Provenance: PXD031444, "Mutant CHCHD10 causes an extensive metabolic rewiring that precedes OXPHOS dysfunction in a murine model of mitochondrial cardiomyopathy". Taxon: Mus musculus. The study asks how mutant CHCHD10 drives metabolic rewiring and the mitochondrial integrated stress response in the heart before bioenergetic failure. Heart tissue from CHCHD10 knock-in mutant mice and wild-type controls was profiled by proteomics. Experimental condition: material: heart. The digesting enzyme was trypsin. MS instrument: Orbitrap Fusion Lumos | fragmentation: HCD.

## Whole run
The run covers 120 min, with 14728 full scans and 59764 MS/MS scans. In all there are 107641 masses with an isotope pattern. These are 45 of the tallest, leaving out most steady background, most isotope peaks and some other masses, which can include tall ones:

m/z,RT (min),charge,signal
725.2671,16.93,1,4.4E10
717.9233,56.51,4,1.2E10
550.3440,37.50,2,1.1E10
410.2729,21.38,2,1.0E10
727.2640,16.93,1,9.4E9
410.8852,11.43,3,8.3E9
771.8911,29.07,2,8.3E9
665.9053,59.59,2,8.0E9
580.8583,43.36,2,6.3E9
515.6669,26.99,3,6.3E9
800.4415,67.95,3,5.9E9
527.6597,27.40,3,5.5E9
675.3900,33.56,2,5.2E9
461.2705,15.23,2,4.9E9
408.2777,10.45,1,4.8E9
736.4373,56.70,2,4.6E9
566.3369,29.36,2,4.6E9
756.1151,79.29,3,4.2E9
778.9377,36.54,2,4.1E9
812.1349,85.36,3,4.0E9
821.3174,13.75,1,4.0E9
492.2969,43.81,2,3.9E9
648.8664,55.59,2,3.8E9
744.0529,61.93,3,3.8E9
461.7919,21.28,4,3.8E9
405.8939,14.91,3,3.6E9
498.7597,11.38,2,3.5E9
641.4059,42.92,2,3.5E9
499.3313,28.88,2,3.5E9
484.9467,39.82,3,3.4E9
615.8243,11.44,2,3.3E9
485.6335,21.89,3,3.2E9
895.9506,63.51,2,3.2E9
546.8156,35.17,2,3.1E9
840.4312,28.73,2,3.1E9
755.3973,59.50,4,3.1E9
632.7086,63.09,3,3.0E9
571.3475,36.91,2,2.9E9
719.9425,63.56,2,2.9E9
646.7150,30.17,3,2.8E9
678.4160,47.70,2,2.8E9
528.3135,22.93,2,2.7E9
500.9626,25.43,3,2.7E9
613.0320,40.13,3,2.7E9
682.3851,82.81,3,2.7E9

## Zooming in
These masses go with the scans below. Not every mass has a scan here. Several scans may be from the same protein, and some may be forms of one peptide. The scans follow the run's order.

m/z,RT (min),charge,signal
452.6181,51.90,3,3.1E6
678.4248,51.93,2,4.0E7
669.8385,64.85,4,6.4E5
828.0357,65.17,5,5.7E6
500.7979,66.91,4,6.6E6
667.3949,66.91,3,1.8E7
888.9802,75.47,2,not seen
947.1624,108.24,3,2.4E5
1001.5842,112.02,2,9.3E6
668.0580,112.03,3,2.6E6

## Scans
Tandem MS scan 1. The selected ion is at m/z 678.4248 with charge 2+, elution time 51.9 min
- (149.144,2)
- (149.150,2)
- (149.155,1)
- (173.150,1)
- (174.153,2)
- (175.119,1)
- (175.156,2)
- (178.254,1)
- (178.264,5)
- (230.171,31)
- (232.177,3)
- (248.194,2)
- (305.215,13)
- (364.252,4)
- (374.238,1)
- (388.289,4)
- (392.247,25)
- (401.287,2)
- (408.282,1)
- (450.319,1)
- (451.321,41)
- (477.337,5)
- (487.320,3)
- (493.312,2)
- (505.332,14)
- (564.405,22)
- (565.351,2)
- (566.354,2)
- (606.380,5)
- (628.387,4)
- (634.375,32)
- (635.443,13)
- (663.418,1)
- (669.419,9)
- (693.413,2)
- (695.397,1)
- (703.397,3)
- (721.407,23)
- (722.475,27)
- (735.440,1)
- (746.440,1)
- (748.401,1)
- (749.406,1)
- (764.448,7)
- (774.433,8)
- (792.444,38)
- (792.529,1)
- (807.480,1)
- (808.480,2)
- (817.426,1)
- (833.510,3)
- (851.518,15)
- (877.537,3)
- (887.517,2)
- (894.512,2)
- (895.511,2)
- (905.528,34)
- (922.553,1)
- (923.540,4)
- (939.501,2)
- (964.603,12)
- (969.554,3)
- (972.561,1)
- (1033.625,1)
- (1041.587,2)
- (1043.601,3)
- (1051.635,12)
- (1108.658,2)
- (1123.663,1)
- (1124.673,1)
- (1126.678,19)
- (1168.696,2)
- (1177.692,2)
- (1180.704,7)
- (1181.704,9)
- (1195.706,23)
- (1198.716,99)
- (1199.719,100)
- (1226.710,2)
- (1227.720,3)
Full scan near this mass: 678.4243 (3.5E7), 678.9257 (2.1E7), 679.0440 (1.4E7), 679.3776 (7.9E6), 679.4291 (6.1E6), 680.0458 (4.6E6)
Best hit: [+304.2071]-SLESALK[+304.2071]
Estimated confidence: 99%
From: Actin-related protein 2/3 complex subunit 1B (Arpc1b, Q9WV32)
What each peak is:
451.321	y1
792.444	b5
905.528	b6
634.375	b3
722.475	y4
392.247	b1
721.407	b4
564.405	y2
851.518	y5
505.332	b2
305.215	tag ion
635.443	y3
964.603	y6
669.419	p-H2O++
774.433	b5-H2O
764.448	a5
606.380	a3
477.337	a2
364.252	a1
487.320	b2-H2O
877.537	a6
703.397	b4-H2O
833.510	y5-H2O
693.413	a4
887.517	b6-H2O

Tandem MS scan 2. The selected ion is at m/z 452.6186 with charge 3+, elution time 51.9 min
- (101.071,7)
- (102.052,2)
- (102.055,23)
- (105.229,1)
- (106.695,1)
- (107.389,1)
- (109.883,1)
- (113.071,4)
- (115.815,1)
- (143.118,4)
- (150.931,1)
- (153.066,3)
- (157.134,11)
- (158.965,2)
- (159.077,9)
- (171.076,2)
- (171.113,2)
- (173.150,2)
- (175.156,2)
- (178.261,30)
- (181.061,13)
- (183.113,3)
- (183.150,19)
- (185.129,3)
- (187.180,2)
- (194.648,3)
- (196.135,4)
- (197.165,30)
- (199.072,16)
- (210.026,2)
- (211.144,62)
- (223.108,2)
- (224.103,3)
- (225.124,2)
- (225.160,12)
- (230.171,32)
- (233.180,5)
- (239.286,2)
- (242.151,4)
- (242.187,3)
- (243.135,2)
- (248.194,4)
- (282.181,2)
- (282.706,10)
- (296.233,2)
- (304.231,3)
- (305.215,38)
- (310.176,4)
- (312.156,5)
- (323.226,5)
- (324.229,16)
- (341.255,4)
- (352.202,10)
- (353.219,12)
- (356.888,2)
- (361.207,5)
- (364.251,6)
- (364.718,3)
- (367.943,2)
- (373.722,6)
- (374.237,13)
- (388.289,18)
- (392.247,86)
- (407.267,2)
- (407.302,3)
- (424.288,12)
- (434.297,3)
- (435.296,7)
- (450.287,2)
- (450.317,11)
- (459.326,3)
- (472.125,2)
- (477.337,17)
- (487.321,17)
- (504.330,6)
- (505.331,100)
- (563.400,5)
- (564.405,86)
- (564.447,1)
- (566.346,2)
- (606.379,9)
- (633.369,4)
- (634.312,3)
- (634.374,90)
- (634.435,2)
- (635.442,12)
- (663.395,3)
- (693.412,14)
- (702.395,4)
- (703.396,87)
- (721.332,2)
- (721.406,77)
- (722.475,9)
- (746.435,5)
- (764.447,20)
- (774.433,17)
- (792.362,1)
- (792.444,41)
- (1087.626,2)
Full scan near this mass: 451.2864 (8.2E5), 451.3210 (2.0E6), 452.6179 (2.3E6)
Same neutral mass as scan 1, at another charge and at about the same time. Shared peaks include that scan's b1, b2, b3, b4, b5, y2, y3 and y4.
Best hit: [+304.2071]-SLESALK[+304.2071]
Estimated confidence: 90%
From: Actin-related protein 2/3 complex subunit 1B (Arpc1b, Q9WV32)
What each peak is:
505.331	b2
634.374	b3
703.396	b4-H2O
392.247	b1
564.405	y2
721.406	b4
792.444	b5
305.215	tag ion
102.055	imm. E
764.447	a5
487.321	b2-H2O
774.433	b5-H2O
477.337	a2
693.412	a4
635.442	y3
157.134	internal-AL-CO
282.706	y2++
606.379	a3
722.475	y4
159.077	internal-SA
364.251	a1
185.129	internal-AL
434.297	y1-NH3
243.135	internal-LE
225.124	internal-LE-H2O

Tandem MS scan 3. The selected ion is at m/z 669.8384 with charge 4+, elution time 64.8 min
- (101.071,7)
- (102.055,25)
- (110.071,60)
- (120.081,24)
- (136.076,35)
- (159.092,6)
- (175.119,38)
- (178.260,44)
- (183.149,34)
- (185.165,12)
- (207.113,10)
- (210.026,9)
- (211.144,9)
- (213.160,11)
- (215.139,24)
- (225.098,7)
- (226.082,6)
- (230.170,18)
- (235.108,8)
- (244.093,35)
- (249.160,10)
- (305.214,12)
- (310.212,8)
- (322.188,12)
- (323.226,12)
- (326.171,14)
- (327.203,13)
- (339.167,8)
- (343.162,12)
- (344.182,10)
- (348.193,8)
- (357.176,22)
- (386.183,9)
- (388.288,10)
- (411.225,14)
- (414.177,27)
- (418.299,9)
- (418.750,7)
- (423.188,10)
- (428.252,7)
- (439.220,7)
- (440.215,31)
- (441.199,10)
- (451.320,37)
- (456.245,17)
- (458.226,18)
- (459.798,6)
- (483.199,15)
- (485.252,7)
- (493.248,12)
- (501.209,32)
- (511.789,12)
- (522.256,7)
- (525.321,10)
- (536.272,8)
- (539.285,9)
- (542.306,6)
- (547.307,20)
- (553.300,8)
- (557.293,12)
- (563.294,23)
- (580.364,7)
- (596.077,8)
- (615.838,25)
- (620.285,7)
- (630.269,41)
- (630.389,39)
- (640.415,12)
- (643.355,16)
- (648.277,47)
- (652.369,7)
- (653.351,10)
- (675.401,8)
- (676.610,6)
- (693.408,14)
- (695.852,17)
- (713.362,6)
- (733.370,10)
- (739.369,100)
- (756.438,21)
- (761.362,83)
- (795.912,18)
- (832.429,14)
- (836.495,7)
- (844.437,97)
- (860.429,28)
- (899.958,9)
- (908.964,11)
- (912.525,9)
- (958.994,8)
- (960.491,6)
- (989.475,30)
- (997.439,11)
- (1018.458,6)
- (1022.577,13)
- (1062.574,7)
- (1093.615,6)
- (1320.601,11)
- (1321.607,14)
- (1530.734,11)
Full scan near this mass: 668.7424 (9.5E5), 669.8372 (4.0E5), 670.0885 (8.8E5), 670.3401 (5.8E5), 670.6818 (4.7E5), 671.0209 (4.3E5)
Best hit: [+42.0106]-AYHSFLVEPISC[+57.0215]HAWNK[+304.2071]DR
Estimated confidence: 99%
From: Actin-related protein 2/3 complex subunit 1B (Arpc1b, Q9WV32)
What each peak is:
739.369	y9++
844.437	y11++
761.362	b6
110.071	imm. H
648.277	b5
630.269	b5-H2O
175.119	y1
136.076	imm. Y
183.149	internal-PI-CO
501.209	b4
989.475	b8
860.429	b7
414.177	b3
102.055	imm. E
615.838	y7++
120.081	imm. F
563.294	y11+++
547.307	y6++
795.912	y10++
695.852	y8++
483.199	b4-H2O
326.171	internal-VEP
1022.577	y5
185.165	internal-LV-CO
511.789	y5++
305.214	tag ion
493.248	y9+++
908.964	y12++
213.160	internal-LV
207.113	internal-SF-CO
733.370	a6
386.183	a3
899.958	y12-H2O++
211.144	internal-PI
235.108	internal-SF
348.193	internal-SFL
485.252	internal-HSFL
836.495	y4
418.750	y4++
620.285	a5
225.098	internal-HS
159.092	imm. W
1093.615	y6

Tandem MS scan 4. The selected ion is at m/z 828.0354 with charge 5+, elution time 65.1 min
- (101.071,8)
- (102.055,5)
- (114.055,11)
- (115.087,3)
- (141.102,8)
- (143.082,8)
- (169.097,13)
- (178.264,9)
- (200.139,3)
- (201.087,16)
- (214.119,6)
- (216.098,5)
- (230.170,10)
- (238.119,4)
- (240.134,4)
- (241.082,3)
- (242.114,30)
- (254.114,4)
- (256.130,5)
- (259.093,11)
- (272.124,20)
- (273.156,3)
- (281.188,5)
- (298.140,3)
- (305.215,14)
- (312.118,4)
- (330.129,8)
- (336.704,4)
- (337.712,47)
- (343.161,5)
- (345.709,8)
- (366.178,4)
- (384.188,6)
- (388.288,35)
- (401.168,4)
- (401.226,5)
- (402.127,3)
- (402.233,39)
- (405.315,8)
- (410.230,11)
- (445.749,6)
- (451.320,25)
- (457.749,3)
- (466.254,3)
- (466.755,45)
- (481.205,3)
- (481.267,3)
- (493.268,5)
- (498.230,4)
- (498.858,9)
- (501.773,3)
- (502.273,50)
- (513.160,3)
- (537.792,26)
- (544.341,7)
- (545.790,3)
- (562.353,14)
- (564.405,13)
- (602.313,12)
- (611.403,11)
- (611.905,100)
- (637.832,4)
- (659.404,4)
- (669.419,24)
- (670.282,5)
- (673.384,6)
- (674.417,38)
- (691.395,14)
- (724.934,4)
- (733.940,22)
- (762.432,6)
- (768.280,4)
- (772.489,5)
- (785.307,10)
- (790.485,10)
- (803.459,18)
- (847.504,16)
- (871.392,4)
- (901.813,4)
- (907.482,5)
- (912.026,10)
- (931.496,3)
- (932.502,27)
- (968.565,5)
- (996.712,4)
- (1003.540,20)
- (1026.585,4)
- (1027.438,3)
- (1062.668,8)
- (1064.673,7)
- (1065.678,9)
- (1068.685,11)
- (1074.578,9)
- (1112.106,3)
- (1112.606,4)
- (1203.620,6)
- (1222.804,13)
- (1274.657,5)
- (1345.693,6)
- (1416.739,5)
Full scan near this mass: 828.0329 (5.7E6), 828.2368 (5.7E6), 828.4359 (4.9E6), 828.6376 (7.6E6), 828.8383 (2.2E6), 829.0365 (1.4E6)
Best hit: [+42.0106]-AQK[+304.2071]EEAAEAAAPASQNGDDLENLEDPEK[+304.2071]LK[+304.2071]
Estimated confidence: 99%
From: C->U-editing enzyme APOBEC-2 (Apobec2, Q9WV35)
What each peak is:
611.905	y5++
502.273	b6++
337.712	b3++
466.755	b5++
402.233	b4++
674.417	b3
242.114	b2
932.502	b5
537.792	b7++
451.320	y1
669.419	y6++
733.940	y7++
1003.540	b6
272.124	internal-EAA
803.459	b4
201.087	internal-EA
847.504	y9++
691.395	internal-K[+304.2071]EE
305.215	tag ion
562.353	internal-K[+304.2071]E
564.405	y2
169.097	internal-AP
1222.804	y5
602.313	b8++
259.093	internal-EE
114.055	b1
912.026	y10++
790.485	y8++
1074.578	b7
498.858	y3++
101.071	imm. Q
141.102	internal-AP-CO
143.082	internal-AA
330.129	internal-EEA
544.341	internal-K[+304.2071]E-H2O
762.432	internal-K[+304.2071]EEA
673.384	internal-K[+304.2071]EE-H2O
1203.620	b8
214.119	a2
384.188	internal-PASQ
1345.693	b10
102.055	imm. E
343.161	internal-AAEA
968.565	y11++
1416.739	b11
256.130	internal-PAS
907.482	y19+++
216.098	internal-SQ
772.489	internal-PEK[+304.2071]L
1274.657	b9
493.268	b6-H2O++
1112.606	y14++ M+1
637.832	b9++
498.230	internal-PASQN
659.404	internal-PEK[+304.2071]
724.934	y7-H2O++
240.134	internal-AAP
401.168	internal-EEAA
312.118	internal-EEA-H2O
254.114	internal-EAA-H2O
238.119	internal-PAS-H2O
996.712	y3
241.082	internal-EE-H2O
1112.106	y14++
457.749	b5-H2O++
115.087	internal-AA-CO
402.127	internal-NGDD

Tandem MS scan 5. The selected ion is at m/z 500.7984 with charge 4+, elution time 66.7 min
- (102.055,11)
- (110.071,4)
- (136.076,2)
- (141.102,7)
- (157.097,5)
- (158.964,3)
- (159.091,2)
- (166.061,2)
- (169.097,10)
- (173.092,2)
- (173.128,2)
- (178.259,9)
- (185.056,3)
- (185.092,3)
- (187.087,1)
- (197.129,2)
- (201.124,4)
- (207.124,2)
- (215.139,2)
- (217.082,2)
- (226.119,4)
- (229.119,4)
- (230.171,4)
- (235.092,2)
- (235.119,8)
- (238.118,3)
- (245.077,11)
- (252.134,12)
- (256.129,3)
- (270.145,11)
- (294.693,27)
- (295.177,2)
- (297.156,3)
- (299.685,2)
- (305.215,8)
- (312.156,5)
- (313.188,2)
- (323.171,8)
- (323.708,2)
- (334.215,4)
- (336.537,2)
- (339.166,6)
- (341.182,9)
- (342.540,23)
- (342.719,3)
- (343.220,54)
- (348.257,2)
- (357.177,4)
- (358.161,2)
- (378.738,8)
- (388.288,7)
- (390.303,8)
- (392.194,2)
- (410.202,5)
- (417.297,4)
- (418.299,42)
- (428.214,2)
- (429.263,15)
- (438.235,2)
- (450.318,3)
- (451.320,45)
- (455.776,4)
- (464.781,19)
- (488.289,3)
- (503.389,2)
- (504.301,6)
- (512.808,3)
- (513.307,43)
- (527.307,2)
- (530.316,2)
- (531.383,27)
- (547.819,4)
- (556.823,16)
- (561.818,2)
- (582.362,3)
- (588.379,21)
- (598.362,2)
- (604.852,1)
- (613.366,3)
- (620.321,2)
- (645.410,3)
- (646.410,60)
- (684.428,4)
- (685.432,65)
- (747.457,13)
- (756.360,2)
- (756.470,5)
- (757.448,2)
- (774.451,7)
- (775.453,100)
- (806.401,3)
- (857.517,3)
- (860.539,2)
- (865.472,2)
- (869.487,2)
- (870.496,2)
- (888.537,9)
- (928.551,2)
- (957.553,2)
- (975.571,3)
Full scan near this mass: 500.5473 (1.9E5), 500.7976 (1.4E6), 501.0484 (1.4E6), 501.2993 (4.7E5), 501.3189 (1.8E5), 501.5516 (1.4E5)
Best hit: [+304.2071]-LLDELSPATAPHK[+304.2071]
Estimated confidence: 99%
From: Ferrochelatase, mitochondrial (Fech, P22315)
What each peak is:
775.453	b4
685.432	y3
646.410	b3
343.220	y3++
451.320	y1
513.307	y7++
418.299	b1
531.383	b2
294.693	y2++
342.540	y7+++
588.379	y2
464.781	y6++
556.823	y8++
429.263	y5++
747.457	a4
252.134	internal-PAT-H2O
270.145	internal-PAT
102.055	imm. E
245.077	internal-DE
169.097	internal-PA
888.537	b5
341.182	internal-PATA
305.215	tag ion
235.119	internal-PH
378.738	y4++
390.303	a1
141.102	internal-PA-CO
504.301	y7-H2O++
157.097	internal-SP-CO
756.470	y4
547.819	y8-H2O++
201.124	internal-LS
229.119	internal-LD
110.071	imm. H
357.177	internal-SPAT
455.776	y6-H2O++
185.092	internal-SP
256.129	internal-SPA
238.118	internal-SPA-H2O
975.571	b6
613.366	y9++
857.517	y5
957.553	b6-H2O
503.389	a2
438.235	internal-PATAP
860.539	a5
757.448	b4-H2O
173.128	internal-LS-CO
207.124	internal-PH-CO
173.092	internal-AT
928.551	y6
217.082	internal-DE-CO
358.161	internal-LDE
604.852	y9-NH3++

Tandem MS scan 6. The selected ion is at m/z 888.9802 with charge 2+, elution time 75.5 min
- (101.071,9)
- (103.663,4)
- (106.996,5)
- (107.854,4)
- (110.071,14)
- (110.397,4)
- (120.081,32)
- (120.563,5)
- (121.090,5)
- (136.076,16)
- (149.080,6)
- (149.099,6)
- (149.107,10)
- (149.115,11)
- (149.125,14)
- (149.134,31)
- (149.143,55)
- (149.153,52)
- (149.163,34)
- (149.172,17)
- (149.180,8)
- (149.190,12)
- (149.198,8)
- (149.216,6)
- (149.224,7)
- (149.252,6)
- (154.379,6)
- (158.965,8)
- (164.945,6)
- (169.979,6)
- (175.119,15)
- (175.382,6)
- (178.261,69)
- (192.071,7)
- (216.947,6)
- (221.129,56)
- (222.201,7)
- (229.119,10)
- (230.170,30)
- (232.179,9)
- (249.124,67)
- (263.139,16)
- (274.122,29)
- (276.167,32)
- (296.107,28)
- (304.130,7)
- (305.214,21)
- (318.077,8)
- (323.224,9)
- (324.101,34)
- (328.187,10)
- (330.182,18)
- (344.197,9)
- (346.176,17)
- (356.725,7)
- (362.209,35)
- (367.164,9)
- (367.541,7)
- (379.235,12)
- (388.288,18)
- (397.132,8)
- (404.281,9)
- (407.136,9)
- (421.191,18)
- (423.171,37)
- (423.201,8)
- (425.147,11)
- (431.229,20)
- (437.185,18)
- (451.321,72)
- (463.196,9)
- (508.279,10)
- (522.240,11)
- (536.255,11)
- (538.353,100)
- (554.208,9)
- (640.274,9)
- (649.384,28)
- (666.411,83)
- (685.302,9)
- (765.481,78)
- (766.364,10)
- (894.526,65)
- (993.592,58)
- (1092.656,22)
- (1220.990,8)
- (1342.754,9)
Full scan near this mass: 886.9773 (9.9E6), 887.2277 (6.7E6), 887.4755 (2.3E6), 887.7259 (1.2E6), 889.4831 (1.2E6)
Best hit: TFLC[+57.0215]YVVEVQSK[+304.2071]
Estimated confidence: 99%
From: C->U-editing enzyme APOBEC-2 (Apobec2, Q9WV35)
What each peak is:
538.353	y2
666.411	y3
765.481	y4
451.321	y1
249.124	b2
894.526	y5
993.592	y6
221.129	a2
423.171	internal-C[+57.0215]YV
362.209	b3
324.101	internal-C[+57.0215]Y
120.081	imm. F
274.122	internal-LC[+57.0215]
649.384	y3-NH3
296.107	internal-C[+57.0215]Y-CO
1092.656	y7
305.214	tag ion
421.191	internal-FLC[+57.0215]
437.185	internal-LC[+57.0215]Y
136.076	imm. Y
263.139	internal-YV
522.240	b4
536.255	internal-LC[+57.0215]YV
328.187	internal-VVE
766.364	b6-H2O
229.119	internal-VE
344.197	b3-H2O
685.302	b5
101.071	imm. Q

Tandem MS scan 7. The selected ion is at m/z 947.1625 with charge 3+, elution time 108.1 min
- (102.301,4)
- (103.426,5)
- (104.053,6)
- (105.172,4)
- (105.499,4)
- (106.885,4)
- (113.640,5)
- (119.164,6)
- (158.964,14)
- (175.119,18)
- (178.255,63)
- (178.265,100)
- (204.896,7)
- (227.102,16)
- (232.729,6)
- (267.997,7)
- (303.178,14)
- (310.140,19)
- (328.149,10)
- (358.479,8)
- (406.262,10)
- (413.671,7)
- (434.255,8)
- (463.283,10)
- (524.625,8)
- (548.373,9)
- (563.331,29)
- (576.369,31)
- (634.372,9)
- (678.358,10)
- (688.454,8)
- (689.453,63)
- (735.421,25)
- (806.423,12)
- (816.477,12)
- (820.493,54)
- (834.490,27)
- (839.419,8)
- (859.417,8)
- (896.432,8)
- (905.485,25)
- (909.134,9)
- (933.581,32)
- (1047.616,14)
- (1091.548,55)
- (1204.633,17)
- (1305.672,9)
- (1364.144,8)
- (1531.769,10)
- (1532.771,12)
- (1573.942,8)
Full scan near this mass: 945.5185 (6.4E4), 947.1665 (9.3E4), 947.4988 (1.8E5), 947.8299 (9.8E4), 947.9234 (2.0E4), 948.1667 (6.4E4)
Best hit: [+304.2071]-TGILMLNM[+15.9949]GGPETLGEVQDFLQR
Estimated confidence: 99%
From: Ferrochelatase, mitochondrial (Fech, P22315)
What each peak is:
689.453	b4
1091.548	y9
820.493	b5
933.581	b6
576.369	b3
563.331	y4
905.485	y7
310.140	internal-PET-H2O
175.119	y1
1204.633	y10
227.102	internal-PE
303.178	y2
1047.616	b7
806.423	y6
1532.771	y13 M+1
406.262	b1
678.358	y5
463.283	b2
1531.769	y13
328.149	internal-PET
1305.672	y11
548.373	a3
104.053	imm. M

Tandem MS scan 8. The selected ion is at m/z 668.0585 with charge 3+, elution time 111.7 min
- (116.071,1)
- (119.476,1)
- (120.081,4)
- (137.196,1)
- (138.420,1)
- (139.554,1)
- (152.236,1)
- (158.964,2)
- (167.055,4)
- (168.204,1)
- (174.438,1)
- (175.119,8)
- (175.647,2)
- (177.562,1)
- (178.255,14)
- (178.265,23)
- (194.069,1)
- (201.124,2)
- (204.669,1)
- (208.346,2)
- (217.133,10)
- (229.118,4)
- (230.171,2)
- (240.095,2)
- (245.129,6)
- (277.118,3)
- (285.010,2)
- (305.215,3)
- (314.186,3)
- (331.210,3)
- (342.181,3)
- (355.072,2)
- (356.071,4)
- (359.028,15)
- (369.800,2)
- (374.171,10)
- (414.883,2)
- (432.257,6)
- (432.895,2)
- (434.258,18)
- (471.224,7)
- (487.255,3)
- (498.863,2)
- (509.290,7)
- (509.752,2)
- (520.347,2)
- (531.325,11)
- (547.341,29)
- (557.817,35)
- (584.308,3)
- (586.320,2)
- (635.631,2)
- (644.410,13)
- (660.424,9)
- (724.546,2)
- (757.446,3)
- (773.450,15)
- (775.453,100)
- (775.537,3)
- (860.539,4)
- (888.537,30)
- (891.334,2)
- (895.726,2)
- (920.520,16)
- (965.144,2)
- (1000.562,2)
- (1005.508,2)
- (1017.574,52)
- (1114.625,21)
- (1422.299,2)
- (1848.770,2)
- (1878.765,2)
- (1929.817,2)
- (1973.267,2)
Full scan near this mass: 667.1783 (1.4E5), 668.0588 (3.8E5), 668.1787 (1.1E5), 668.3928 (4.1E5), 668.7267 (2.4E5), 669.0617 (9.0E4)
Best hit: [+304.2071]-ELIDLPPFEIVTGVR
Estimated confidence: 99%
From: C->U-editing enzyme APOBEC-2 (Apobec2, Q9WV35)
What each peak is:
775.453	b4
1017.574	y9
557.817	y10++
888.537	b5
547.341	b2
1114.625	y10
434.258	b1
920.520	y8
773.450	y7
644.410	y6
531.325	y5
217.133	internal-PF-CO
374.171	internal-PFE
660.424	b3
175.119	y1
509.290	y9++
471.224	internal-PPFE
432.257	y4
245.129	internal-PF
860.539	a5
229.118	internal-ID
120.081	imm. F
331.210	y3
305.215	tag ion
277.118	internal-FE
342.181	internal-PPF
584.308	internal-PPFEI
487.255	internal-PFEI
757.446	b4-H2O
314.186	y3-NH3
201.124	internal-VT
586.320	internal-PFEIV

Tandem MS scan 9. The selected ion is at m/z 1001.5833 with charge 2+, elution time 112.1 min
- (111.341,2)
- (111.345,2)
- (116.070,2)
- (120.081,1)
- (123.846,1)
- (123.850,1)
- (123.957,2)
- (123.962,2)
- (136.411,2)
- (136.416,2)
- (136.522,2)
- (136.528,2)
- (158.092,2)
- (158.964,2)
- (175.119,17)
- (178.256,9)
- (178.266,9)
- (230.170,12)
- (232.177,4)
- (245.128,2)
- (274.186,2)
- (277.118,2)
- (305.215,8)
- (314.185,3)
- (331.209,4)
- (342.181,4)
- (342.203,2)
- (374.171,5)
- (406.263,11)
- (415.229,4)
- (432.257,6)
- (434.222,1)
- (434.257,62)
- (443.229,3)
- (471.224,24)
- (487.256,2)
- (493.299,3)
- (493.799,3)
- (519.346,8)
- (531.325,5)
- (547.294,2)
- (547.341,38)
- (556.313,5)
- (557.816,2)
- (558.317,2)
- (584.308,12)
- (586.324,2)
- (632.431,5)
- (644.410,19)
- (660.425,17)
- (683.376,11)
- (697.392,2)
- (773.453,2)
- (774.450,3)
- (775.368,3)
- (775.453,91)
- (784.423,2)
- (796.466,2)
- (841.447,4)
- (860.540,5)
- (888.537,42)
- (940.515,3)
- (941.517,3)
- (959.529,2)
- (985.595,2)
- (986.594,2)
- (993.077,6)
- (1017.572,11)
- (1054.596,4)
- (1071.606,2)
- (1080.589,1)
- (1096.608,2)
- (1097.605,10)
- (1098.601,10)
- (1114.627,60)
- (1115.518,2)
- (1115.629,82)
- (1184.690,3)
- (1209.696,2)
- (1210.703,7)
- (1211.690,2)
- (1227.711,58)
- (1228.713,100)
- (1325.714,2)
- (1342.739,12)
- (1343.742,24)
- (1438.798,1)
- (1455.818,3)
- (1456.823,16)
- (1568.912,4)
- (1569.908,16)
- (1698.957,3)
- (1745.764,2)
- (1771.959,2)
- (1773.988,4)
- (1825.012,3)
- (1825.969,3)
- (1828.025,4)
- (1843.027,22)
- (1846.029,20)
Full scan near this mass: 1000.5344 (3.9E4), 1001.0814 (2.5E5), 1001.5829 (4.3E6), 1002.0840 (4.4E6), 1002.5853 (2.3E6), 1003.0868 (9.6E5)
The same neutral mass as scan 8, at another charge and at about the same time. Shared peaks include that scan's y3, y4, y5, y6, y7, y9, y10 and y10++.
Best hit: [+304.2071]-ELIDLPPFEIVTGVR
Estimated confidence: 99%
From: C->U-editing enzyme APOBEC-2 (Apobec2, Q9WV35)
What each peak is:
775.453	b4
1115.629	y10 M+1
434.257	b1
1114.627	y10
1227.711	y11
888.537	b5
547.341	b2
471.224	internal-PPFE
644.410	y6
660.425	b3
175.119	y1
584.308	internal-PPFEI
1342.739	y12
406.263	a1
683.376	internal-PPFEIV
1017.572	y9
1098.601	y10-NH3 M+1
1097.605	y10-NH3
519.346	a2
305.215	tag ion
432.257	y4
993.077	p-NH3++
531.325	y5
374.171	internal-PFE
860.540	a5
632.431	a3
342.181	internal-PPF
331.209	y3
1568.912	y14
415.229	y4-NH3
1455.818	y13
314.185	y3-NH3
342.203	internal-LID
1096.608	y10-H2O
1325.714	y12-NH3
487.256	internal-PFEI
1211.690	b8-H2O
773.453	y7
1209.696	y11-H2O
586.324	internal-PFEIV
277.118	internal-FE
158.092	y1-NH3
985.595	b6
274.186	y2
245.128	internal-PF
557.816	y10++
120.081	imm. F
1438.798	y13-NH3

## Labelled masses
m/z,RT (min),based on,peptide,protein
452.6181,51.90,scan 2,[+304.2071]-SLESALK[+304.2071],Arpc1b
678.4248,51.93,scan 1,[+304.2071]-SLESALK[+304.2071],Arpc1b
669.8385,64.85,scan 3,[+42.0106]-AYHSFLVEPISC[+57.0215]HAWNK[+304.2071]DR,Arpc1b
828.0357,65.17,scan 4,[+42.0106]-AQK[+304.2071]EEAAEAAAPASQNGDDLENLEDPEK[+304.2071]LK[+304.2071],Apobec2
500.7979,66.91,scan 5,[+304.2071]-LLDELSPATAPHK[+304.2071],Fech
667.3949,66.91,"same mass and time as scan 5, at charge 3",[+304.2071]-LLDELSPATAPHK[+304.2071],Fech
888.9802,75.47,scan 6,TFLC[+57.0215]YVVEVQSK[+304.2071],Apobec2
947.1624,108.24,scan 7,[+304.2071]-TGILMLNM[+15.9949]GGPETLGEVQDFLQR,Fech
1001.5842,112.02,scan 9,[+304.2071]-ELIDLPPFEIVTGVR,Apobec2
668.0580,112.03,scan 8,[+304.2071]-ELIDLPPFEIVTGVR,Apobec2

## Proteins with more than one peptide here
- Scans 1, 2 and 3: 2 peptides of Actin-related protein 2/3 complex subunit 1B (Arpc1b, Q9WV32). These scans cover residues 2-20 and 361-367 of its 372 residues.
- Scans 4, 6, 8 and 9: 3 peptides of C->U-editing enzyme APOBEC-2 (Apobec2, Q9WV35). These scans cover residues 2-46 and 68-79 of its 224 residues.
- Scans 5 and 7: 2 peptides of Ferrochelatase, mitochondrial (Fech, P22315). These scans cover residues 68-90 and 145-157 of its 422 residues.